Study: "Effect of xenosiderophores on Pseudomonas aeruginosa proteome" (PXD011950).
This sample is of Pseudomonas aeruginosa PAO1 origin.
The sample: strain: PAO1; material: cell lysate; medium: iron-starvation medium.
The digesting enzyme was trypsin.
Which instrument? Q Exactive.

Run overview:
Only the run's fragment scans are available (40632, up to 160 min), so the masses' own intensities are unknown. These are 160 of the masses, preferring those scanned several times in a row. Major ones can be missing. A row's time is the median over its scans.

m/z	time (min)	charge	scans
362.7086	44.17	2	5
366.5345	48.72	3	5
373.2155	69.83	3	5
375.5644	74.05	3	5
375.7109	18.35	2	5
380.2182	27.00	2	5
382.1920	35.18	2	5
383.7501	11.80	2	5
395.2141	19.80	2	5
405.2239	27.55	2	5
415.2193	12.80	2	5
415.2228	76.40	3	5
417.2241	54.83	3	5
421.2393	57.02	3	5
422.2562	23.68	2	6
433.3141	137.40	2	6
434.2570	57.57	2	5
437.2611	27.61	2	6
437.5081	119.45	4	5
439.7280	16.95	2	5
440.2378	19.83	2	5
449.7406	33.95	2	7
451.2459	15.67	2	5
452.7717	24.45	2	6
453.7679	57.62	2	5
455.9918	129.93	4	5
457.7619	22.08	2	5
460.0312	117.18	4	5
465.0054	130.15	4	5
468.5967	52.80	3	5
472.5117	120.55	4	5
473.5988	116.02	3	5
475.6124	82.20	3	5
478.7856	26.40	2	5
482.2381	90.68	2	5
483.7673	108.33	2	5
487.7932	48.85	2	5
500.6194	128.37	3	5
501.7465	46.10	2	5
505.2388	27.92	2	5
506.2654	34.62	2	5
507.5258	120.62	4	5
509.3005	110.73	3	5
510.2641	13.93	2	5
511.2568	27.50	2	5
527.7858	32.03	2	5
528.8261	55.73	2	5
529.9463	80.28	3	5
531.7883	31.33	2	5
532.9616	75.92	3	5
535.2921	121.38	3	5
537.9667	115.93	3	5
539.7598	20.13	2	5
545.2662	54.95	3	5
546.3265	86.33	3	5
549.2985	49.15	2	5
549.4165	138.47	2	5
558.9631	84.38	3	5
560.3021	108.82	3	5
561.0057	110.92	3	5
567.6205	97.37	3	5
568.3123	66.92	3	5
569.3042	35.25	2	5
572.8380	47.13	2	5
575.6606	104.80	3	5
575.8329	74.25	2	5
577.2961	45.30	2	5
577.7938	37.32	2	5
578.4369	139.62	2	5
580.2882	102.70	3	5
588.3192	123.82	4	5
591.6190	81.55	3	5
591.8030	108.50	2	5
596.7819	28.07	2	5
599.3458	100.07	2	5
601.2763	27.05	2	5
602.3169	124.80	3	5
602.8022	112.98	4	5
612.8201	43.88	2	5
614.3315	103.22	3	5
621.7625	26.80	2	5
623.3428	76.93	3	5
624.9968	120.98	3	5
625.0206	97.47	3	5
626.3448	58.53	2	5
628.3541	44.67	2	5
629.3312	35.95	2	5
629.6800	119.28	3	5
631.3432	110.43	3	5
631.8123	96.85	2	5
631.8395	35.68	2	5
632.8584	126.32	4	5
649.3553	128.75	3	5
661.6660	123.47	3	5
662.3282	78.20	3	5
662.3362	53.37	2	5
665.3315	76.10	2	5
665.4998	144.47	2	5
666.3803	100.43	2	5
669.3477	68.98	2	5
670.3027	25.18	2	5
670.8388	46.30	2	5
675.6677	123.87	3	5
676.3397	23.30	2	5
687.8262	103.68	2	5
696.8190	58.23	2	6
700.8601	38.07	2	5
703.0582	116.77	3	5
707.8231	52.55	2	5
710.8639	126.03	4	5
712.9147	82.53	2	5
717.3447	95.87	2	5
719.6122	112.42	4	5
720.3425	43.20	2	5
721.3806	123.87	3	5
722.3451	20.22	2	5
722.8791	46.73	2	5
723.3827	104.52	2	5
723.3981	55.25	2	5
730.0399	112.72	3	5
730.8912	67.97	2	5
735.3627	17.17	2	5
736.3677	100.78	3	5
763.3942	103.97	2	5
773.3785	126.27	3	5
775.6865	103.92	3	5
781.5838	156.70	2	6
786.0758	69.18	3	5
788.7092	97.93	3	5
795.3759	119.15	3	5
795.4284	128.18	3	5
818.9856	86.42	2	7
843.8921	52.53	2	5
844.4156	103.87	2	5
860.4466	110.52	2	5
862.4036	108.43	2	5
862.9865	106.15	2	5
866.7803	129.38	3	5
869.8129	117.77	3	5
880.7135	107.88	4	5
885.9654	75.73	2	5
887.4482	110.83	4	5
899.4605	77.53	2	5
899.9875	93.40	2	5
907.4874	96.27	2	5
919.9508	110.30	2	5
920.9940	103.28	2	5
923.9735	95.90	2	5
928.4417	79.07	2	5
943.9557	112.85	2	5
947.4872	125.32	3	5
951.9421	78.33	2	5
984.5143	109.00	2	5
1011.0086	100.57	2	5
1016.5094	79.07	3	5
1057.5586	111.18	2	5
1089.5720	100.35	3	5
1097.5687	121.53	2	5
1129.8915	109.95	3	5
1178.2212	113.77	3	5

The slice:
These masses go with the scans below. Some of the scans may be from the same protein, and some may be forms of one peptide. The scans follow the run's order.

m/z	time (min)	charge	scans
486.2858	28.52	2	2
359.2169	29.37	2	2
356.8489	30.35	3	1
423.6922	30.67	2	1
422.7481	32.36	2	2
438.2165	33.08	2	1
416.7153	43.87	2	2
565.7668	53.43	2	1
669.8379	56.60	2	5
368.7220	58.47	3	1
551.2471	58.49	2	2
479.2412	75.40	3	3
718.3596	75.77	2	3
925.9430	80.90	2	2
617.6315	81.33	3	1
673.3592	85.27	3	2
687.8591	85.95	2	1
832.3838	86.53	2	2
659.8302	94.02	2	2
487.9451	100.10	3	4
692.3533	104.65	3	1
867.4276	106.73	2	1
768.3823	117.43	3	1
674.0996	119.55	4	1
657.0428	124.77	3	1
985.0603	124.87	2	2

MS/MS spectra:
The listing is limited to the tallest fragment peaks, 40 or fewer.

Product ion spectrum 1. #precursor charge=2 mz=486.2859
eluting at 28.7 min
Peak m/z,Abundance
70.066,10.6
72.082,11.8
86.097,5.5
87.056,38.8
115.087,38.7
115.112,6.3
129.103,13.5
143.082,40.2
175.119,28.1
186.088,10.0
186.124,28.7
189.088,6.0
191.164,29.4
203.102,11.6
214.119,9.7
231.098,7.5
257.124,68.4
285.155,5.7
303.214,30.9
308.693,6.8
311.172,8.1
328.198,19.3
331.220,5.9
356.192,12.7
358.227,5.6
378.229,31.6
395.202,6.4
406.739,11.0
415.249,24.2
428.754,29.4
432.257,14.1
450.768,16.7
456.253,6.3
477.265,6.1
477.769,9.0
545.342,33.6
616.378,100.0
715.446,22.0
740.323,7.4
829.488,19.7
Marked peaks:
616.38 y5+
257.12 b3+
143.08 b2+
87.06 N immonium
115.09 a2+
545.34 y4+
303.21 y2+
186.12 int NV-CO
175.12 y1+
415.25 y7++
715.45 y6+
829.49 y7+
328.20 a4+
450.77 y8++
432.26 y3+
356.19 b4+
72.08 V immonium
406.74 y7-NH3++
186.09 int AN
214.12 int NV
477.77 precursor-NH3++
308.69 y5++
285.16 int ANV
358.23 y6++
86.10 L/I immonium
Peptide: AANVALEKR - 99%
From: Acetyl-coenzyme A carboxylase carboxyl transferase subunit beta (accD, Q9HZA7)

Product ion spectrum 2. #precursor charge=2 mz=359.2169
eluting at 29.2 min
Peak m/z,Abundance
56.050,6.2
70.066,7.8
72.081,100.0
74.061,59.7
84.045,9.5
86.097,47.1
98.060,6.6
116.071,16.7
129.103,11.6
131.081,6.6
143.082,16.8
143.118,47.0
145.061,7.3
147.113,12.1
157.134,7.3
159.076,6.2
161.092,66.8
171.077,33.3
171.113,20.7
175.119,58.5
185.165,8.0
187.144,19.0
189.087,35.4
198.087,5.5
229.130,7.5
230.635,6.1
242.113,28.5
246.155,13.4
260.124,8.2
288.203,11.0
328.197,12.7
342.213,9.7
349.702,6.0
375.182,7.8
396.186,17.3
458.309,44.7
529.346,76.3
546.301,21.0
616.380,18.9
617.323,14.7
Marked peaks:
72.08 V immonium
529.35 y5+
161.09 a2+
74.06 a1+
175.12 y1+
86.10 L/I immonium
143.12 int AV-CO
458.31 y4+
189.09 b2+
171.08 b2-H2O+
242.11 b3-H2O+
171.11 int AV
616.38 y6+
246.16 y2+
342.21 y3-NH3+
260.12 b3+
229.13 y2-NH3+
131.08 int SA-CO
159.08 int SA
Peptide: TSAVLAR - 99%
From: Acetyl-coenzyme A carboxylase carboxyl transferase subunit beta (accD, Q9HZA7)

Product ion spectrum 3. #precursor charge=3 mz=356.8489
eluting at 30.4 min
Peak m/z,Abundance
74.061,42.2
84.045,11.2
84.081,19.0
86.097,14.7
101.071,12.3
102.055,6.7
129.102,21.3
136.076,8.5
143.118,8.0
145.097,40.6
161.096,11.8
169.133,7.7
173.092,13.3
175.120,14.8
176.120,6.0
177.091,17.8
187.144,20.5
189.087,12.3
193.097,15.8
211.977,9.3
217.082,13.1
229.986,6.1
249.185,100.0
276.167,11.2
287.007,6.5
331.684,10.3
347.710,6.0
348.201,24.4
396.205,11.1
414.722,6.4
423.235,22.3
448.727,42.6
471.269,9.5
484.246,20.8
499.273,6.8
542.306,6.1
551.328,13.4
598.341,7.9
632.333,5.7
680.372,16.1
Marked peaks:
448.73 y7++
74.06 a1+
145.10 a2+
423.24 y3+
484.25 y8++
84.08 K-NH3 immonium
680.37 y5+
175.12 y1+
551.33 y4+
173.09 b2+
276.17 y2+
84.05 E-H2O immonium
396.21 y6-H2O++
331.68 y5-H2O++
102.06 E immonium
Peptide: TASEEKFTR - 99%
From: ferredoxin--NADP(+) reductase (PA4615, Q9HVH6)

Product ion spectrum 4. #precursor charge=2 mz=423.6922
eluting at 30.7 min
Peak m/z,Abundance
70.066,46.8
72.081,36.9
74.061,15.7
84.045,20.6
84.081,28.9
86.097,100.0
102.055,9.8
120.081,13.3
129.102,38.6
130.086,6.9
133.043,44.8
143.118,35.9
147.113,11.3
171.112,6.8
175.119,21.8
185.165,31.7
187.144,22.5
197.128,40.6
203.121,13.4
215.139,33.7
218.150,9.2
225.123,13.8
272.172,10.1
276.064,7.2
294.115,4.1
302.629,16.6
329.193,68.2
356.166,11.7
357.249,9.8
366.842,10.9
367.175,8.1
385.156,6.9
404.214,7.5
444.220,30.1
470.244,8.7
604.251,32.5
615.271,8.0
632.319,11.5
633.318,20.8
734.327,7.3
Marked peaks:
86.10 L/I immonium
329.19 y3+
70.07 P immonium
133.04 C(cam) immonium
215.14 a2+
604.25 y5+
444.22 y4+
175.12 y1+
84.05 E-H2O immonium
302.63 y5++
225.12 b2-H2O+
272.17 y2+
102.06 a1+
276.06 int C(cam)D
385.16 b3-H2O+
294.12 y5-NH3++
Peptide: ELC(cam)DGPR - 99%
From: Cell division protein ZapE (zapE, Q9HVX7)

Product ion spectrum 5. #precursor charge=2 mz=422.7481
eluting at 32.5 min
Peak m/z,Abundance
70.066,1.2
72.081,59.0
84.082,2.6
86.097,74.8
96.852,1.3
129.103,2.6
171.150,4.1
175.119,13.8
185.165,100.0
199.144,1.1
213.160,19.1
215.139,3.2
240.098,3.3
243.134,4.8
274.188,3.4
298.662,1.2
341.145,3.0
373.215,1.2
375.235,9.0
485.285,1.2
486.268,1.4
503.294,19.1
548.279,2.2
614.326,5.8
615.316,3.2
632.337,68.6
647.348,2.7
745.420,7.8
Marked peaks:
185.17 a2+
86.10 L/I immonium
632.34 y5+
72.08 V immonium
213.16 b2+
503.29 y4+
175.12 y1+
375.24 y3+
745.42 y6+
614.33 y5-H2O+
243.13 int IE
274.19 y2+
615.32 y5-NH3+
215.14 int IE-CO
486.27 y4-NH3+
373.22 y6++
485.29 y4-H2O+
Peptide: VIEQTVR - 99%
From: Acetyl-coenzyme A carboxylase carboxyl transferase subunit beta (accD, Q9HZA7)

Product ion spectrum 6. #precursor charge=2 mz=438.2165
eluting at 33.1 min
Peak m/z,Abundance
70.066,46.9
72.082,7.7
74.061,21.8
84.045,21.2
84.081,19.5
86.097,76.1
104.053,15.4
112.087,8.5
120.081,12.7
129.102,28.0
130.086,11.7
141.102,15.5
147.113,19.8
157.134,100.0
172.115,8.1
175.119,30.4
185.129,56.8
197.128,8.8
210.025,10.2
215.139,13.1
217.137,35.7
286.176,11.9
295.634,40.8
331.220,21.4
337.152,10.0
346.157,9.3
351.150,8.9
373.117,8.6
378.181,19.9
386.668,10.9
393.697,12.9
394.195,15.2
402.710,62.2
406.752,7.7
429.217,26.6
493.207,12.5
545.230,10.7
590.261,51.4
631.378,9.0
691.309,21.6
Marked peaks:
157.13 a2+
86.10 L/I immonium
185.13 b2+
590.26 y5+
70.07 P immonium
295.63 y5++
129.10 y1-H2O+
429.22 precursor-H2O++
74.06 T immonium
691.31 y6+
378.18 y3+
147.11 y1+
84.08 K-NH3 immonium
215.14 int LT
393.70 y7-H2O++
493.21 y4+
286.18 b3+
130.09 y1-NH3+
337.15 y6-H2O++
346.16 y6++
197.13 int LT-H2O
373.12 int PDC(cam)
Peptide: ALTPDC(cam)AK - 99%
From: Cell division protein ZapE (zapE, Q9HVX7)

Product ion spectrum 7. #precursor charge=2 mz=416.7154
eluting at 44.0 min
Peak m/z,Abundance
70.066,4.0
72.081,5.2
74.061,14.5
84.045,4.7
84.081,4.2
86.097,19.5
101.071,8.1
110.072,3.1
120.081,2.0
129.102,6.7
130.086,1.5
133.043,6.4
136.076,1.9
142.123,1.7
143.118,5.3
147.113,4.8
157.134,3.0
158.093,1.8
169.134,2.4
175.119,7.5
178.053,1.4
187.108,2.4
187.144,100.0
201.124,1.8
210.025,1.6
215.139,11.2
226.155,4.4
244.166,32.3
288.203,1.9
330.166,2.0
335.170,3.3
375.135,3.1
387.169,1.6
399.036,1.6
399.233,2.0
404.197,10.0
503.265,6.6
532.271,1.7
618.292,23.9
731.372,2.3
Marked peaks:
187.14 a2+
244.17 y2+
618.29 y5+
86.10 L/I immonium
74.06 a1+
215.14 b2+
404.20 y3+
129.10 y1-H2O+
503.27 y4+
133.04 C(cam) immonium
72.08 V immonium
147.11 y1+
226.16 y2-H2O+
84.08 K-NH3 immonium
70.07 P immonium
375.14 int DVC(cam)
731.37 y6+
330.17 b3+
387.17 y3-NH3+
130.09 y1-NH3+
Peptide: TLDVC(cam)PK - 99%
From: Acetyl-coenzyme A carboxylase carboxyl transferase subunit beta (accD, Q9HZA7)

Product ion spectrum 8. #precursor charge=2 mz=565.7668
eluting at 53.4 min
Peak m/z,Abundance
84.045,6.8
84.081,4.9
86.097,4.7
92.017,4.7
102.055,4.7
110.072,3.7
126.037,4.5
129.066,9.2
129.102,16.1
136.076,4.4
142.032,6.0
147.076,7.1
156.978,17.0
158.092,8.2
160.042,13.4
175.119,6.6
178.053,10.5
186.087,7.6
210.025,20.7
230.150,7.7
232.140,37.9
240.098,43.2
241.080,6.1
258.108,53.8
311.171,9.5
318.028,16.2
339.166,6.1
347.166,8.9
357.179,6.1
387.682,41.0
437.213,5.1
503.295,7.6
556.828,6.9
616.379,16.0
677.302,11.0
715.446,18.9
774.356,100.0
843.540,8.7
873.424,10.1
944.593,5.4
Marked peaks:
774.36 y7+
258.11 b2+
240.10 b2-H2O+
387.68 y7++
232.14 y2+
677.30 y6+
873.42 y8+
347.17 y3+
158.09 y1-NH3+
84.05 E-H2O immonium
175.12 y1+
339.17 b3-H2O+
357.18 b3+
241.08 b2-NH3+
437.21 y8++
102.06 a1+
86.10 L/I immonium
Peptide: EQVPGC(cam)LN(deam)GR - 99%
From: ferredoxin--NADP(+) reductase (PA4615, Q9HVH6)

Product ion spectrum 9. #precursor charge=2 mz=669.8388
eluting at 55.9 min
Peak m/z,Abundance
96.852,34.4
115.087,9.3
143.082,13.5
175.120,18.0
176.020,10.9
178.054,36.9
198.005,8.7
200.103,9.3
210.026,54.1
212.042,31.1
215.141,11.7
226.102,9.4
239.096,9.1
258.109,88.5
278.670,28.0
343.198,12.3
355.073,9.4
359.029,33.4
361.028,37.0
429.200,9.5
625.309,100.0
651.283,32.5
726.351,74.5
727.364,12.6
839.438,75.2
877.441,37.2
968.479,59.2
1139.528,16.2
Marked peaks:
625.31 y5+
258.11 b3+
839.44 y7+
726.35 y6+
968.48 y8+
175.12 y1+
143.08 b2+
215.14 int LT
429.20 int ADLE
115.09 a2+
Peptide: AADLELTPEHSR - 99%
From: ferredoxin--NADP(+) reductase (PA4615, Q9HVH6)

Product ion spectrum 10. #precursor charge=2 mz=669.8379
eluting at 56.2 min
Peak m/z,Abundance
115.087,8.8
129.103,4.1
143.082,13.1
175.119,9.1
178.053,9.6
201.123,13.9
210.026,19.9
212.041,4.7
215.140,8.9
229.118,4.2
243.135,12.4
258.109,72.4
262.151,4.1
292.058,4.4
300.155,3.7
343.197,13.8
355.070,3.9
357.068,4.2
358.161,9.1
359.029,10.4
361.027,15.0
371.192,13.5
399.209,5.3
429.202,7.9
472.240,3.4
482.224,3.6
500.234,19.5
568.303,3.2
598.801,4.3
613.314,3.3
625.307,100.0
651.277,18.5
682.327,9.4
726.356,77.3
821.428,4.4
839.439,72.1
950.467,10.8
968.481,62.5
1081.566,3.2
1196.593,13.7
Same precursor as scan 9 and at about the same time. Shared peaks include scan 9's b2+, b3+, y1+, y5+, y6+, y7+ and y8+.
Marked peaks:
625.31 y5+
726.36 y6+
258.11 b3+
839.44 y7+
968.48 y8+
500.23 b5+
201.12 int DL-CO
343.20 a4+
1196.59 y10+
371.19 b4+
143.08 b2+
243.14 int LE
950.47 y8-H2O+
175.12 y1+
358.16 int DLE
215.14 int LT
115.09 a2+
429.20 int ADLE
399.21 y3+
821.43 y7-H2O+
598.80 y10++
229.12 int DL
262.15 y2+
300.16 int ADL
482.22 b5-H2O+
472.24 a5+
1081.57 y9+
Peptide: AADLELTPEHSR - 99%
From: ferredoxin--NADP(+) reductase (PA4615, Q9HVH6)

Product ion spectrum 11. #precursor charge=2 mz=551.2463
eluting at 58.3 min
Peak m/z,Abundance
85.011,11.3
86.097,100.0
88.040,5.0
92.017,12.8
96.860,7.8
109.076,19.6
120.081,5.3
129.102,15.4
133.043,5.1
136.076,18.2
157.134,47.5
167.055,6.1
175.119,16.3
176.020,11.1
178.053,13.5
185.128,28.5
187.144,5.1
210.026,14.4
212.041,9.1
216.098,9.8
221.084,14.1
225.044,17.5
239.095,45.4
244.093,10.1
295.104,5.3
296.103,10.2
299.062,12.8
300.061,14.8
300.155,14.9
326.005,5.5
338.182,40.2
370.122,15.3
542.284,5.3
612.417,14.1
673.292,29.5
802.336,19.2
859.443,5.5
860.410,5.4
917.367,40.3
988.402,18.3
Marked peaks:
86.10 L/I immonium
157.13 a2+
917.37 y7+
338.18 y2+
673.29 y5+
185.13 b2+
802.34 y6+
988.40 y8+
136.08 Y immonium
175.12 y1+
300.16 b3+
88.04 D immonium
Peptide: LADEGYDYR - 99%
From: Esterase TesA (tesA, Q9HZY8)

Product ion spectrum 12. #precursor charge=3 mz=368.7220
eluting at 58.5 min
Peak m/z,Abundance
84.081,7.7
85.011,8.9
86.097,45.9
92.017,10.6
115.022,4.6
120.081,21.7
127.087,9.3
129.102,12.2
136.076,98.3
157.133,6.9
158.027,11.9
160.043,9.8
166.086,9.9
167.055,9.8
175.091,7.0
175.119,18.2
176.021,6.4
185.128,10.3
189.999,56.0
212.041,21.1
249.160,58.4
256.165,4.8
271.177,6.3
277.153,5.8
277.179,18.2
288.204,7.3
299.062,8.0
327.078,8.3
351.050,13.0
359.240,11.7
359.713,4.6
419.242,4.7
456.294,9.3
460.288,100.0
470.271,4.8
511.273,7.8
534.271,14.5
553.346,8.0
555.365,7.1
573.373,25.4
Marked peaks: -
Peptide: not identified

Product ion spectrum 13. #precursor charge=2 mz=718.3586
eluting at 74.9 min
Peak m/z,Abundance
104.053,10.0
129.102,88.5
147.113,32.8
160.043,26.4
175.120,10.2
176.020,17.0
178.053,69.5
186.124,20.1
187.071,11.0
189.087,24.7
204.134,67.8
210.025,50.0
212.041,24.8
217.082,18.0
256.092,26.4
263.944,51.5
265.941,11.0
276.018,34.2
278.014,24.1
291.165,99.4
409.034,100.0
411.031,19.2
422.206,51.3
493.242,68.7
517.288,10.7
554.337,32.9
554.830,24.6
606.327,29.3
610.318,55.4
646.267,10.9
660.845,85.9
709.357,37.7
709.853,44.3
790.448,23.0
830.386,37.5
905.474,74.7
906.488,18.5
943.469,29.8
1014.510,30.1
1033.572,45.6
Marked peaks:
291.17 y3+
129.10 y1-H2O+
660.85 y13++
905.47 y9+
493.24 y5+
204.13 y2+
610.32 y12++
422.21 y4+
1033.57 y10+
709.85 precursor-H2O++ isotope
709.36 precursor-H2O++
830.39 b8+
147.11 y1+
1014.51 b10+
943.47 b9+
606.33 y6+
256.09 b3-H2O+
189.09 a2+
790.45 y8+
186.12 y2-H2O+
217.08 b2+
187.07 int GE
646.27 b6+
517.29 y10++
104.05 M immonium
Peptide: DTGEKDALIAMSGK - 99%
From: Acetyl-coenzyme A carboxylase carboxyl transferase subunit beta (accD, Q9HZA7)

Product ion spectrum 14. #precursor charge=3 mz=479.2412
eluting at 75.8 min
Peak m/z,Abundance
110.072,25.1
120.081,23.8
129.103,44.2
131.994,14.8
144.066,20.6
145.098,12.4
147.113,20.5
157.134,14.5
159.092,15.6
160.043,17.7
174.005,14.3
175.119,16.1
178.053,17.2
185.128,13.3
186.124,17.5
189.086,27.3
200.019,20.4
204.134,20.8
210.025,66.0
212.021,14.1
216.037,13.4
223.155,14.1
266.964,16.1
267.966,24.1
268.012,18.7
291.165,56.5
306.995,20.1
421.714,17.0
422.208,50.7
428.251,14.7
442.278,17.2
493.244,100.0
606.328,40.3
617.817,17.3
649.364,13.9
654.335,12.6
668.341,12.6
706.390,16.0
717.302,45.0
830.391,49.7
Same neutral mass as scan 13, in a different charge state. Shared peaks include scan 13's b8+, y1+, y2+, y3+, y4+, y5+ and y6+.
Marked peaks:
493.24 y5+
291.17 y3+
422.21 y4+
830.39 b8+
717.30 b7+
129.10 y1-H2O+
606.33 y6+
189.09 a2+
204.13 y2+
147.11 y1+
186.12 y2-H2O+
428.25 int KDAL
157.13 int AL-CO
185.13 int AL
Peptide: DTGEKDALIAMSGK - 99%
From: Acetyl-coenzyme A carboxylase carboxyl transferase subunit beta (accD, Q9HZA7)

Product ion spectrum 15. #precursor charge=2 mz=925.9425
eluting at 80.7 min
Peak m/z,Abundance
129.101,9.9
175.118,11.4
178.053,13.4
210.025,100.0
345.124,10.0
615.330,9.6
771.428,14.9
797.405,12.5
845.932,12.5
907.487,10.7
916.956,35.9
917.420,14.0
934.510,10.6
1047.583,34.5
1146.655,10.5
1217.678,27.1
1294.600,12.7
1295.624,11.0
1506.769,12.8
Marked peaks:
1047.58 y8+
1217.68 y10+
771.43 y6+
917.42 precursor-NH3++
1506.77 y12+
845.93 y14++
797.41 y13++
934.51 y7+
1146.66 y9+
345.12 b3+
129.10 y1-H2O+
615.33 y5+
Peptide: C(cam)PSC(cam)EAVLYRPELEK - 99%
From: Acetyl-coenzyme A carboxylase carboxyl transferase subunit beta (accD, Q9HZA7)

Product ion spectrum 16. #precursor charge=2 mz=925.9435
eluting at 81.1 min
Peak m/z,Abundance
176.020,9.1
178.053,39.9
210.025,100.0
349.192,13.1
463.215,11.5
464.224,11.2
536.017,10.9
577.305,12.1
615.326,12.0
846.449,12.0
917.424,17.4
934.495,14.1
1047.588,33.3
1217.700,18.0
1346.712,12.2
Same precursor as scan 15 and at about the same time. Recurring here: that scan's y5+, y7+, y8+ and y10+.
Marked peaks:
1047.59 y8+
1217.70 y10+
917.42 precursor-NH3++
934.50 y7+
1346.71 y11+
615.33 y5+
Peptide: C(cam)PSC(cam)EAVLYRPELEK - 90%
From: Acetyl-coenzyme A carboxylase carboxyl transferase subunit beta (accD, Q9HZA7)

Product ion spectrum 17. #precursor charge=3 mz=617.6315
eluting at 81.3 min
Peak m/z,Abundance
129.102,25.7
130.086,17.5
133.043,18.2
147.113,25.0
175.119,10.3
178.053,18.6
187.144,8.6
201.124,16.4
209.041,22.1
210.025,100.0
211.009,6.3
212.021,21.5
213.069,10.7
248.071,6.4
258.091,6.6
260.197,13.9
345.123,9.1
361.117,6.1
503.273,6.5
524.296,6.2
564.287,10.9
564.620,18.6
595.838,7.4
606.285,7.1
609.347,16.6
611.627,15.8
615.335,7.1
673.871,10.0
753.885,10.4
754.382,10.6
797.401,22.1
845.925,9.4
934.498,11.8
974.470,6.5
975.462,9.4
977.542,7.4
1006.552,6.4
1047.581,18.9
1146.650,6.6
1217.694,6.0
The same neutral mass as scan 16, in a different charge state and at about the same time. The peaks in common include that scan's y5+, y7+, y8+ and y10+.
Marked peaks:
129.10 y1-H2O+
147.11 y1+
797.40 y13++
1047.58 y8+
564.62 y14+++ isotope
133.04 a1+
130.09 y1-NH3+
609.35 y10++
611.63 precursor-H2O+++
934.50 y7+
564.29 y14+++
754.38 y12++ isotope
753.89 y12++
673.87 y11++
845.93 y14++
345.12 b3+
615.34 y5+
258.09 b2+
1146.65 y9+
524.30 y8++
361.12 int C(cam)EA
1217.69 y10+
Peptide: C(cam)PSC(cam)EAVLYRPELEK - 98%
From: Acetyl-coenzyme A carboxylase carboxyl transferase subunit beta (accD, Q9HZA7)

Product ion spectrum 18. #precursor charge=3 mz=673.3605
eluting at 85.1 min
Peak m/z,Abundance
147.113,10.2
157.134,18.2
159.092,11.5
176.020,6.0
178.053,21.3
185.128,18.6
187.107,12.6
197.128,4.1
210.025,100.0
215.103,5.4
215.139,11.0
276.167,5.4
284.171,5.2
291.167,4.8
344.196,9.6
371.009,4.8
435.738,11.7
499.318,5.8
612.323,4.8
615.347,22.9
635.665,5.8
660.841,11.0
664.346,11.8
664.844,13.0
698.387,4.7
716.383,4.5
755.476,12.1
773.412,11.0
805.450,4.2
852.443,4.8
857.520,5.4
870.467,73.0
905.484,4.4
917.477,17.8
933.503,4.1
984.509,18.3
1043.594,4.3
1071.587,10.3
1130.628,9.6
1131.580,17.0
Compared with scan 13, the neutral mass is about 582.36 Da heavier. Recurring here: that scan's y1+, y3+, y9+ and y13++.
Marked peaks:
185.13 b2+
157.13 a2+
917.48 y18++
187.11 y2-NH3+
660.84 y13++
773.41 y8-NH3+
147.11 y1+
635.67 y19+++
291.17 y3+
698.39 b7+
905.48 y9+
Peptide: LAAAQKDTGEKDALIAMSGK - 90%
From: Acetyl-coenzyme A carboxylase carboxyl transferase subunit beta (accD, Q9HZA7)

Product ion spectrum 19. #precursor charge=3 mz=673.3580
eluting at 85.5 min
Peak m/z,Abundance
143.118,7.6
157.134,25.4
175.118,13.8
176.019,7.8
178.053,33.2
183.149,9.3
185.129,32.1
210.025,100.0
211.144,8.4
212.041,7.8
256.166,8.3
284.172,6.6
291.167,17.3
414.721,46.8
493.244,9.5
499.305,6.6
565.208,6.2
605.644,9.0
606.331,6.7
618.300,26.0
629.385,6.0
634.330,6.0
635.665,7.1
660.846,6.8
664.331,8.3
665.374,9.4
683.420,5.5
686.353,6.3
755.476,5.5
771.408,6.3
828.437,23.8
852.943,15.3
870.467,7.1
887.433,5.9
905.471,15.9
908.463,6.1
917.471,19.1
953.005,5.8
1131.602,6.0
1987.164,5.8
The same precursor as scan 18 and at about the same time. The peaks in common include that scan's b2+, y3+, y9+, y13++, y18++ and y19+++.
Marked peaks:
185.13 b2+
157.13 a2+
917.47 y18++
291.17 y3+
905.47 y9+
493.24 y5+
256.17 b3+
635.67 y19+++
660.85 y13++
606.33 y6+
908.46 y18-H2O++
Peptide: LAAAQKDTGEKDALIAMSGK - 90%
From: Acetyl-coenzyme A carboxylase carboxyl transferase subunit beta (accD, Q9HZA7)

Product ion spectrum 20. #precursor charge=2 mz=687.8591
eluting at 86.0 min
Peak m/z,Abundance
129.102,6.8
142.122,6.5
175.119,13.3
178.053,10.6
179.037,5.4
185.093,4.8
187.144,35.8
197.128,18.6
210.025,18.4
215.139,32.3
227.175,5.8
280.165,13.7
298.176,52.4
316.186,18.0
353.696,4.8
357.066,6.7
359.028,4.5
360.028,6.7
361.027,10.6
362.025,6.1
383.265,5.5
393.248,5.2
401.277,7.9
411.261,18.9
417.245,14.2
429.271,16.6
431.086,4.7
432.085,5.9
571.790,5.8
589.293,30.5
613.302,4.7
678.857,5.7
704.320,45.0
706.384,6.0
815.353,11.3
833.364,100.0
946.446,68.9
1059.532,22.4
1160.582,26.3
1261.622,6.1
Marked peaks:
833.36 y7+
946.45 y8+
298.18 b3-H2O+
704.32 y6+
187.14 a2+
215.14 b2+
589.29 y5+
1160.58 y10+
1059.53 y9+
411.26 b4-H2O+
197.13 b2-H2O+
316.19 b3+
429.27 b4+
417.25 y3+
175.12 y1+
815.35 y7-H2O+
401.28 a4+
1261.62 y11+
227.18 int LI
571.79 y10-H2O++
678.86 precursor-H2O++
Peptide: ITTLIEN(deam)GDLER - 99%
From: ferredoxin--NADP(+) reductase (PA4615, Q9HVH6)

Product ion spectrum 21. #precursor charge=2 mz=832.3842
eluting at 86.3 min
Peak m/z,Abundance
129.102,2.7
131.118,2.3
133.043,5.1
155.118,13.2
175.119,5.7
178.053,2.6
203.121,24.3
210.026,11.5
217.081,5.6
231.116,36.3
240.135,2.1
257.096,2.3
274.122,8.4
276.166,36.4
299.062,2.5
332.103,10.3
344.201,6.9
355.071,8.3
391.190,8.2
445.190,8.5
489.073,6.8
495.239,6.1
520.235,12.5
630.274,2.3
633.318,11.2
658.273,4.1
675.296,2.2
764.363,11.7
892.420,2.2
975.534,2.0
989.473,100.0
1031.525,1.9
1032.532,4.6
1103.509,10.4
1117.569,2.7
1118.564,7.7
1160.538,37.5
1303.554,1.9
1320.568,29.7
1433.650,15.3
Marked peaks:
989.47 y8+
1160.54 y10+
276.17 y2+
231.12 b2+
1320.57 y11+
203.12 a2+
1433.65 y12+
520.24 y4+
764.36 y6+
633.32 y5+
1103.51 y9+
332.10 int C(cam)GN
274.12 int LC(cam)
391.19 y3+
344.20 b3+
495.24 y8++
175.12 y1+
217.08 int DT
133.04 C(cam) immonium
658.27 b6-NH3+
892.42 y7+
675.30 b6+
1303.55 y11-NH3+
Peptide: VMLC(cam)GNPQMIEDTR - 99%
From: ferredoxin--NADP(+) reductase (PA4615, Q9HVH6)

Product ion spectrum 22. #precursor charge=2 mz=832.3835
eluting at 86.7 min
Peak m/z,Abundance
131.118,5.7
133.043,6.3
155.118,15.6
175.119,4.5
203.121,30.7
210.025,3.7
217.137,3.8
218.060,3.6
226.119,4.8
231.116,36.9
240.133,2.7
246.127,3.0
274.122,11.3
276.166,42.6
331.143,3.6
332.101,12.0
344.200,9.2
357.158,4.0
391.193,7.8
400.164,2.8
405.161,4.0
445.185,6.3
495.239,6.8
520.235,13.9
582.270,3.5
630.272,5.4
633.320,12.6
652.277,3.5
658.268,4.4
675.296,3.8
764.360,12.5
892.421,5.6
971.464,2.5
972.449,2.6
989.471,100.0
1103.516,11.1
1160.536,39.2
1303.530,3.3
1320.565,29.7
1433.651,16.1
Same precursor as scan 21 and at about the same time. Recurring here: scan 21's y6+, y7+, y8+, y8++, y9+, y10+, y11+ and y12+.
Marked peaks:
989.47 y8+
276.17 y2+
1160.54 y10+
231.12 b2+
203.12 a2+
1320.57 y11+
1433.65 y12+
520.24 y4+
633.32 y5+
764.36 y6+
332.10 int C(cam)GN
274.12 int LC(cam)
1103.52 y9+
344.20 b3+
391.19 y3+
495.24 y8++
445.19 int LC(cam)GN
133.04 C(cam) immonium
892.42 y7+
226.12 int PQ
175.12 y1+
658.27 b6-NH3+
357.16 int PQM
405.16 int MLC(cam)
675.30 b6+
331.14 int LC(cam)G
218.06 int C(cam)G
652.28 y11-NH3++
1303.53 y11-NH3+
246.13 int LC(cam)-CO
972.45 y8-NH3+
971.46 y8-H2O+
Peptide: VMLC(cam)GNPQMIEDTR - 99%
From: ferredoxin--NADP(+) reductase (PA4615, Q9HVH6)

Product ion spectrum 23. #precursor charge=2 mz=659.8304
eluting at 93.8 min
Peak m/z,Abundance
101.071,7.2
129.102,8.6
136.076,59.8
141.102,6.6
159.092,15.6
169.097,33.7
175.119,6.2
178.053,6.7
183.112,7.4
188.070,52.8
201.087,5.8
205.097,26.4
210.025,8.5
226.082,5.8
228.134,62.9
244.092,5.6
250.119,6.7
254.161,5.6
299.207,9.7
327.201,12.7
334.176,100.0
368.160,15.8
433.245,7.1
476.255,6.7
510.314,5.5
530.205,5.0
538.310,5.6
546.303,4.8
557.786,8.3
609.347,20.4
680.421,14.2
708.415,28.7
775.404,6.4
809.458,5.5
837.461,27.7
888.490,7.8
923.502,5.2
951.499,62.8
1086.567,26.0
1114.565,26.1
Marked peaks:
228.13 int QV
951.50 b9+
136.08 Y immonium
708.42 b7+
837.46 b8+
205.10 y1+
1114.57 b10+
1086.57 a10+
609.35 b6+
368.16 y2+
159.09 W immonium
680.42 a7+
557.79 b10++
101.07 Q immonium
476.26 b9++
226.08 int EN-H2O
244.09 int EN
538.31 b5+
254.16 b2+
510.31 a5+
809.46 a8+
923.50 a9+
Peptide: RPGQVAVENYW - 99%
From: ferredoxin--NADP(+) reductase (PA4615, Q9HVH6)

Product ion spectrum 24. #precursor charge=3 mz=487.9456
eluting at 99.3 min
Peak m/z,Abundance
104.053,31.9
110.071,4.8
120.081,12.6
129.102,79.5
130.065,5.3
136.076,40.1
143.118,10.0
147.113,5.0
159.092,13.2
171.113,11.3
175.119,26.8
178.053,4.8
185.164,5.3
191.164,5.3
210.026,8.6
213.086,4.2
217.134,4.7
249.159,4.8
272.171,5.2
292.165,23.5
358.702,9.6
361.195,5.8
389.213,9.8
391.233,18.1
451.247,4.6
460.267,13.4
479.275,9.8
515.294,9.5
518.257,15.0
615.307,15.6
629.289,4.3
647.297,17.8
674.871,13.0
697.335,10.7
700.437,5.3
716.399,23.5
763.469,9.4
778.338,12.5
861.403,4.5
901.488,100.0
Marked peaks:
901.49 y8+
136.08 Y immonium
175.12 y1+
292.17 int YK
391.23 int VYK
460.27 y3+
159.09 W immonium
674.87 y12++
171.11 b2+
143.12 a2+
515.29 y9++
361.20 y2+
272.17 b5-H2O++
451.25 y8++
Peptide: LGVYKPSGSIVWR - 99%
From: ferredoxin--NADP(+) reductase (PA4615, Q9HVH6)
Probably co-isolated: WKQELMEEVDR (3+), giving y3+ 389.21, y4+ 518.26, y5+ 647.30, y6+ 778.34

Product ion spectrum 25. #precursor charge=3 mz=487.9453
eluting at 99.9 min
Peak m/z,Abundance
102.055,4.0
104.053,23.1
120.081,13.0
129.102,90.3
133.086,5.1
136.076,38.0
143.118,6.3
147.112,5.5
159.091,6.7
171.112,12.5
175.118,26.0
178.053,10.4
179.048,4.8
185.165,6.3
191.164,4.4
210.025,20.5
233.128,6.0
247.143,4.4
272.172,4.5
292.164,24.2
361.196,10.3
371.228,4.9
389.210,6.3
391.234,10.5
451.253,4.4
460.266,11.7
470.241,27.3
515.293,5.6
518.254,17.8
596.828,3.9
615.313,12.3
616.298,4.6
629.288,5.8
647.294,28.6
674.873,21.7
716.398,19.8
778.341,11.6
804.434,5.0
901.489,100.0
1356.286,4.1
Same precursor as scan 24. The peaks in common include scan 24's b2+, y1+, y2+, y3+, y8+, y8++, y9++ and y12++.
Marked peaks:
901.49 y8+
136.08 Y immonium
175.12 y1+
292.16 int YK
674.87 y12++
171.11 b2+
460.27 y3+
391.23 int VYK
361.20 y2+
159.09 W immonium
143.12 a2+
515.29 y9++
804.43 y7+
272.17 b5-H2O++
451.25 y8++
596.83 y10++
Peptide: LGVYKPSGSIVWR - 99%
From: ferredoxin--NADP(+) reductase (PA4615, Q9HVH6)

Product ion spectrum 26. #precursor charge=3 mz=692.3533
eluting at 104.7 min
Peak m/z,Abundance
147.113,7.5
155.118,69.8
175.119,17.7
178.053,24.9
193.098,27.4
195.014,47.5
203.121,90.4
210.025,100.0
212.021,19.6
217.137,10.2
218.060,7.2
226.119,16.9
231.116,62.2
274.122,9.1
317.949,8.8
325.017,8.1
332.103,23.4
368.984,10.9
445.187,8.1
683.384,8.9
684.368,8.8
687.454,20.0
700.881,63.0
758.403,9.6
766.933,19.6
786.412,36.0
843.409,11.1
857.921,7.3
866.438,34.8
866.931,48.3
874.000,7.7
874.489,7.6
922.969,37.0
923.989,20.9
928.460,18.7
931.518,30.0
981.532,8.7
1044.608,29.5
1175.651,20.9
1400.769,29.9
Against scan 21, the neutral mass is about 411.28 Da heavier. The peaks in common include scan 21's b2+. Moved by the same mass: scan 21's y2+ to 687.45 (y6+ here), y4+ to 931.52 (y8+ here), y5+ to 1044.61 (y9+ here), y6+ to 1175.65 (y10+ here), y8+ to 1400.77 (y12+ here).
Marked peaks:
203.12 a2+
700.88 y12++
231.12 b2+
922.97 y16++
786.41 y14++
866.44 y15++
931.52 y8+
1400.77 y12+
1044.61 y9+
332.10 int C(cam)GN
1175.65 y10+
687.45 y6+
226.12 int PQ
274.12 int LC(cam)
445.19 int LC(cam)GN
147.11 y1+
857.92 y15-NH3++
218.06 int C(cam)G
Peptide: VMLC(cam)GNPQMIEDTRAVLK - 99%
From: ferredoxin--NADP(+) reductase (PA4615, Q9HVH6)

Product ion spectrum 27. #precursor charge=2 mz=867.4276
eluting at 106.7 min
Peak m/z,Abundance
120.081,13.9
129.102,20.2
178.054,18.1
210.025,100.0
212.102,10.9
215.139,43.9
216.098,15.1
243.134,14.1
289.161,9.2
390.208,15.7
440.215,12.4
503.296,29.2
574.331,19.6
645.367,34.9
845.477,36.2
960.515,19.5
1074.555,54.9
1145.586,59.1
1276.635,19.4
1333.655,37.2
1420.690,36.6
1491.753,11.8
Marked peaks:
1145.59 y12+
1074.56 y11+
215.14 a2+
1333.66 y14+
1420.69 y15+
845.48 y9+
645.37 y7+
503.30 y5+
574.33 y6+
960.52 y10+
1276.64 y13+
390.21 y4+
216.10 int ASG
243.13 b2+
440.22 b5-H2O+
289.16 y3+
Peptide: EIASGMANDSLAALTGGR - 99%
From: Probable two-component response regulator (PA5364, Q9HTJ6)

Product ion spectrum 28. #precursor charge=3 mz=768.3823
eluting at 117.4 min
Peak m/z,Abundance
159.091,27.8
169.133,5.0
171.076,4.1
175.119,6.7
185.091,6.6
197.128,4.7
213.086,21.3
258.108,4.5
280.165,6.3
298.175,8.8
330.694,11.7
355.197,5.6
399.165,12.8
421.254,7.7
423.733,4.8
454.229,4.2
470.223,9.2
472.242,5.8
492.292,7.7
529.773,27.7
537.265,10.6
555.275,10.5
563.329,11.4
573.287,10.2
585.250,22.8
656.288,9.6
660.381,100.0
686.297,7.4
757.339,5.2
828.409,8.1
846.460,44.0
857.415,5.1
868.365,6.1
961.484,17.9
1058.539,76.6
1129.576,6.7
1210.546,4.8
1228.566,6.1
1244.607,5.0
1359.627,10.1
Marked peaks: -
Peptide: unknown

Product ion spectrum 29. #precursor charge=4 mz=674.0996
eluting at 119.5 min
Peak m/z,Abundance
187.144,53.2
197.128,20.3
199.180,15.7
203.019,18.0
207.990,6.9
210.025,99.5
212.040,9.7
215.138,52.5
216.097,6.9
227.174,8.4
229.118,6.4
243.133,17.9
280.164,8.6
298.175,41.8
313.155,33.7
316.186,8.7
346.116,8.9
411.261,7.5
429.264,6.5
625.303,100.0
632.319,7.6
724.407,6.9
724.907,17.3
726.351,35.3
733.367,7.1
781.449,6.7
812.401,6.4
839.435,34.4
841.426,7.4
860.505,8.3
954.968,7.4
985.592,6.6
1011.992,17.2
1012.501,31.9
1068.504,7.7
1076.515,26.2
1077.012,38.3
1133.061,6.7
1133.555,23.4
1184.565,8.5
Against scan 9, this peptide measures about 1354.71 Da heavier. The peaks in common include scan 9's y5+, y6+ and y7+.
Marked peaks:
625.30 y5+
187.14 a2+
215.14 b2+
298.18 b3-H2O+
1077.01 y19++ isotope
726.35 y6+
839.44 y7+
313.16 y5++
1012.50 y18++ isotope
1076.52 y19++
197.13 b2-H2O+
243.13 int IE
1011.99 y18++
199.18 int LI-CO
316.19 b3+
227.17 int LI
411.26 b4-H2O+
954.97 y17++
1133.06 y20++
429.26 b4+
229.12 int DL
812.40 y14++
Peptide: ITTLIENGDLERAADLELTPEHSR - 90%
From: ferredoxin--NADP(+) reductase (PA4615, Q9HVH6)

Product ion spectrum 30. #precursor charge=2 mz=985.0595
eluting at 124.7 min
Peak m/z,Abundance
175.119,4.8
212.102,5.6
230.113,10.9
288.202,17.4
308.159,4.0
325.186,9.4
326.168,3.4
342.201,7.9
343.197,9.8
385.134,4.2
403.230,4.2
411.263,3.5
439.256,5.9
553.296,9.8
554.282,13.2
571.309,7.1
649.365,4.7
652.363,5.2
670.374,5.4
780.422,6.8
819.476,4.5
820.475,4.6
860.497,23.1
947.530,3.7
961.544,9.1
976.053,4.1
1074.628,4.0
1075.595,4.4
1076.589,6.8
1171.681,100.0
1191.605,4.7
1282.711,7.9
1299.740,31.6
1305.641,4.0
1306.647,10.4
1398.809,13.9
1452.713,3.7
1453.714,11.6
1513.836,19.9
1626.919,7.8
Marked peaks:
1171.68 y10+
1299.74 y11+
860.50 y7+
1513.84 y13+
288.20 y2+
1398.81 y12+
554.28 b5-NH3+
230.11 b2+
343.20 b3+
553.30 b5-H2O+
325.19 b3-H2O+
961.54 y8+
342.20 int LLD
1282.71 y11-NH3+
1626.92 y14+
571.31 b5+
780.42 b7-H2O+
439.26 b4-NH3+
212.10 b2-H2O+
670.37 b6+
652.36 b6-H2O+
175.12 y1+
976.05 precursor-H2O++
1074.63 y9+
326.17 b3-NH3+
Peptide: QTLLDVQPLTPNLFTLR - 99%
From: ferredoxin--NADP(+) reductase (PA4615, Q9HVH6)

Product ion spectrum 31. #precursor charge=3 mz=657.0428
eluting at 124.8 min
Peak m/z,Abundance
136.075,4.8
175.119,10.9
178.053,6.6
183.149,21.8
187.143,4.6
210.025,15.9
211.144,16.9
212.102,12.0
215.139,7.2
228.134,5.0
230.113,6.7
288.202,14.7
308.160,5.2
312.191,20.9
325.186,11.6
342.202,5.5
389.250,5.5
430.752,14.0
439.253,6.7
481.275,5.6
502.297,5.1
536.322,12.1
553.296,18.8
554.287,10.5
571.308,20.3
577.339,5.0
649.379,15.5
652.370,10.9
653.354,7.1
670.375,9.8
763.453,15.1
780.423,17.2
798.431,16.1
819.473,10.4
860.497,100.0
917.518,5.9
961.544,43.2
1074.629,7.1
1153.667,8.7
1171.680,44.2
Same neutral mass as scan 30, in a different charge state and at about the same time. Shared peaks include that scan's b5+, b6+, y1+, y2+, y7+, y8+, y9+ and y10+.
Marked peaks:
860.50 y7+
1171.68 y10+
961.54 y8+
183.15 int PL-CO
312.19 int PLT
571.31 b5+
553.30 b5-H2O+
780.42 b7-H2O+
211.14 int PL
798.43 b7+
288.20 y2+
430.75 y7++
536.32 y4+
212.10 b2-H2O+
325.19 b3-H2O+
652.37 b6-H2O+
175.12 y1+
670.38 b6+
1153.67 y10-H2O+
215.14 int TL
1074.63 y9+
653.35 b6-NH3+
439.25 b4-NH3+
230.11 b2+
481.28 y8++
389.25 y3+
342.20 int LLD
577.34 y10-H2O++
228.13 int VQ
187.14 int TL-CO
Peptide: QTLLDVQPLTPNLFTLR - 99%
From: ferredoxin--NADP(+) reductase (PA4615, Q9HVH6)

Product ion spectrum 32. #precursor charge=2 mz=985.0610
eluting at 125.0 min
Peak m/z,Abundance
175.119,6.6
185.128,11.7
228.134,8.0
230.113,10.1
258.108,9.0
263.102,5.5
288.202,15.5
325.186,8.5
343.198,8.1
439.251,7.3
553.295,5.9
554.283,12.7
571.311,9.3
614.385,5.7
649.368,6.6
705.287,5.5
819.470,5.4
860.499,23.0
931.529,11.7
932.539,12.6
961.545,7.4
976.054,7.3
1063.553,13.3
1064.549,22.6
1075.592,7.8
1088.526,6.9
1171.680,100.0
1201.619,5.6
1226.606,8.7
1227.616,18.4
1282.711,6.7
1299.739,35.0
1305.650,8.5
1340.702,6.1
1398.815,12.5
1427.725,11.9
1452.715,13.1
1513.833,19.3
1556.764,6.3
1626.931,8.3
The same neutral mass as scan 31, in a different charge state and at about the same time. Recurring here: scan 31's b2+, b5+, y1+, y2+, y7+, y8+ and y10+.
Marked peaks:
1171.68 y10+
1299.74 y11+
860.50 y7+
1513.83 y13+
288.20 y2+
554.28 b5-NH3+
1398.82 y12+
230.11 b2+
571.31 b5+
325.19 b3-H2O+
1626.93 y14+
343.20 b3+
228.13 int VQ
961.55 y8+
439.25 b4-NH3+
976.05 precursor-H2O++
1282.71 y11-NH3+
175.12 y1+
553.30 b5-H2O+
Peptide: QTLLDVQPLTPNLFTLR - 99%
From: ferredoxin--NADP(+) reductase (PA4615, Q9HVH6)

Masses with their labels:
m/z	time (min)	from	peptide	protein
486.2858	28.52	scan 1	AANVALEKR	accD
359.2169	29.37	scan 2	TSAVLAR	accD
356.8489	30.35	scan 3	TASEEKFTR	ferredoxin--NADP(+) reductase (Q9HVH6)
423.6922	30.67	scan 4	ELC(cam)DGPR	zapE
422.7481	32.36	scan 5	VIEQTVR	accD
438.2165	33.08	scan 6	ALTPDC(cam)AK	zapE
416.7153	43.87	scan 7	TLDVC(cam)PK	accD
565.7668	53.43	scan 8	EQVPGC(cam)LN(deam)GR	ferredoxin--NADP(+) reductase (Q9HVH6)
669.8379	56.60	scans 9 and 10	AADLELTPEHSR	ferredoxin--NADP(+) reductase (Q9HVH6)
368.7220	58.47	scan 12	no label	-
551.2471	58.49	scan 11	LADEGYDYR	tesA
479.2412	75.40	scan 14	DTGEKDALIAMSGK	accD
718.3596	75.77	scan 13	DTGEKDALIAMSGK	accD
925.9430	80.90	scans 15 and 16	C(cam)PSC(cam)EAVLYRPELEK	accD
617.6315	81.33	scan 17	C(cam)PSC(cam)EAVLYRPELEK	accD
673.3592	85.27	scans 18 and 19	LAAAQKDTGEKDALIAMSGK	accD
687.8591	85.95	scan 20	ITTLIEN(deam)GDLER	ferredoxin--NADP(+) reductase (Q9HVH6)
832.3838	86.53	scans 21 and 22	VMLC(cam)GNPQMIEDTR	ferredoxin--NADP(+) reductase (Q9HVH6)
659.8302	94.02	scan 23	RPGQVAVENYW	ferredoxin--NADP(+) reductase (Q9HVH6)
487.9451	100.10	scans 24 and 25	LGVYKPSGSIVWR	ferredoxin--NADP(+) reductase (Q9HVH6)
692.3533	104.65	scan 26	VMLC(cam)GNPQMIEDTRAVLK	ferredoxin--NADP(+) reductase (Q9HVH6)
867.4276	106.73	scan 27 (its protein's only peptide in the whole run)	EIASGMANDSLAALTGGR	Probable two-component response regulator (Q9HTJ6) (rests on one peptide)
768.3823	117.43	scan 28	no label	-
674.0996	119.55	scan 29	ITTLIENGDLERAADLELTPEHSR	ferredoxin--NADP(+) reductase (Q9HVH6)
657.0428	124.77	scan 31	QTLLDVQPLTPNLFTLR	ferredoxin--NADP(+) reductase (Q9HVH6)
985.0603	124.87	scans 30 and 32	QTLLDVQPLTPNLFTLR	ferredoxin--NADP(+) reductase (Q9HVH6)

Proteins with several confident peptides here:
- Scans 1, 2, 5, 7, 13, 14, 15, 16, 17, 18 and 19: 7 peptides of Acetyl-coenzyme A carboxylase carboxyl transferase subunit beta (accD, Q9HZA7). These scans cover residues 31-52, 99-118, 149-157, 184-190 and 236-242 of its 290 residues.
- Scans 3, 8, 9, 10, 20, 21, 22, 23, 24, 25, 26, 29, 30, 31 and 32: 10 peptides of ferredoxin--NADP(+) reductase (PA4615, Q9HVH6). These scans cover residues 2-27, 44-56, 186-237 and 248-258 of its 258 residues.
- Scans 4 and 6: 2 peptides of Cell division protein ZapE (zapE, Q9HVX7). These scans cover residues 230-237 and 267-273 of its 364 residues.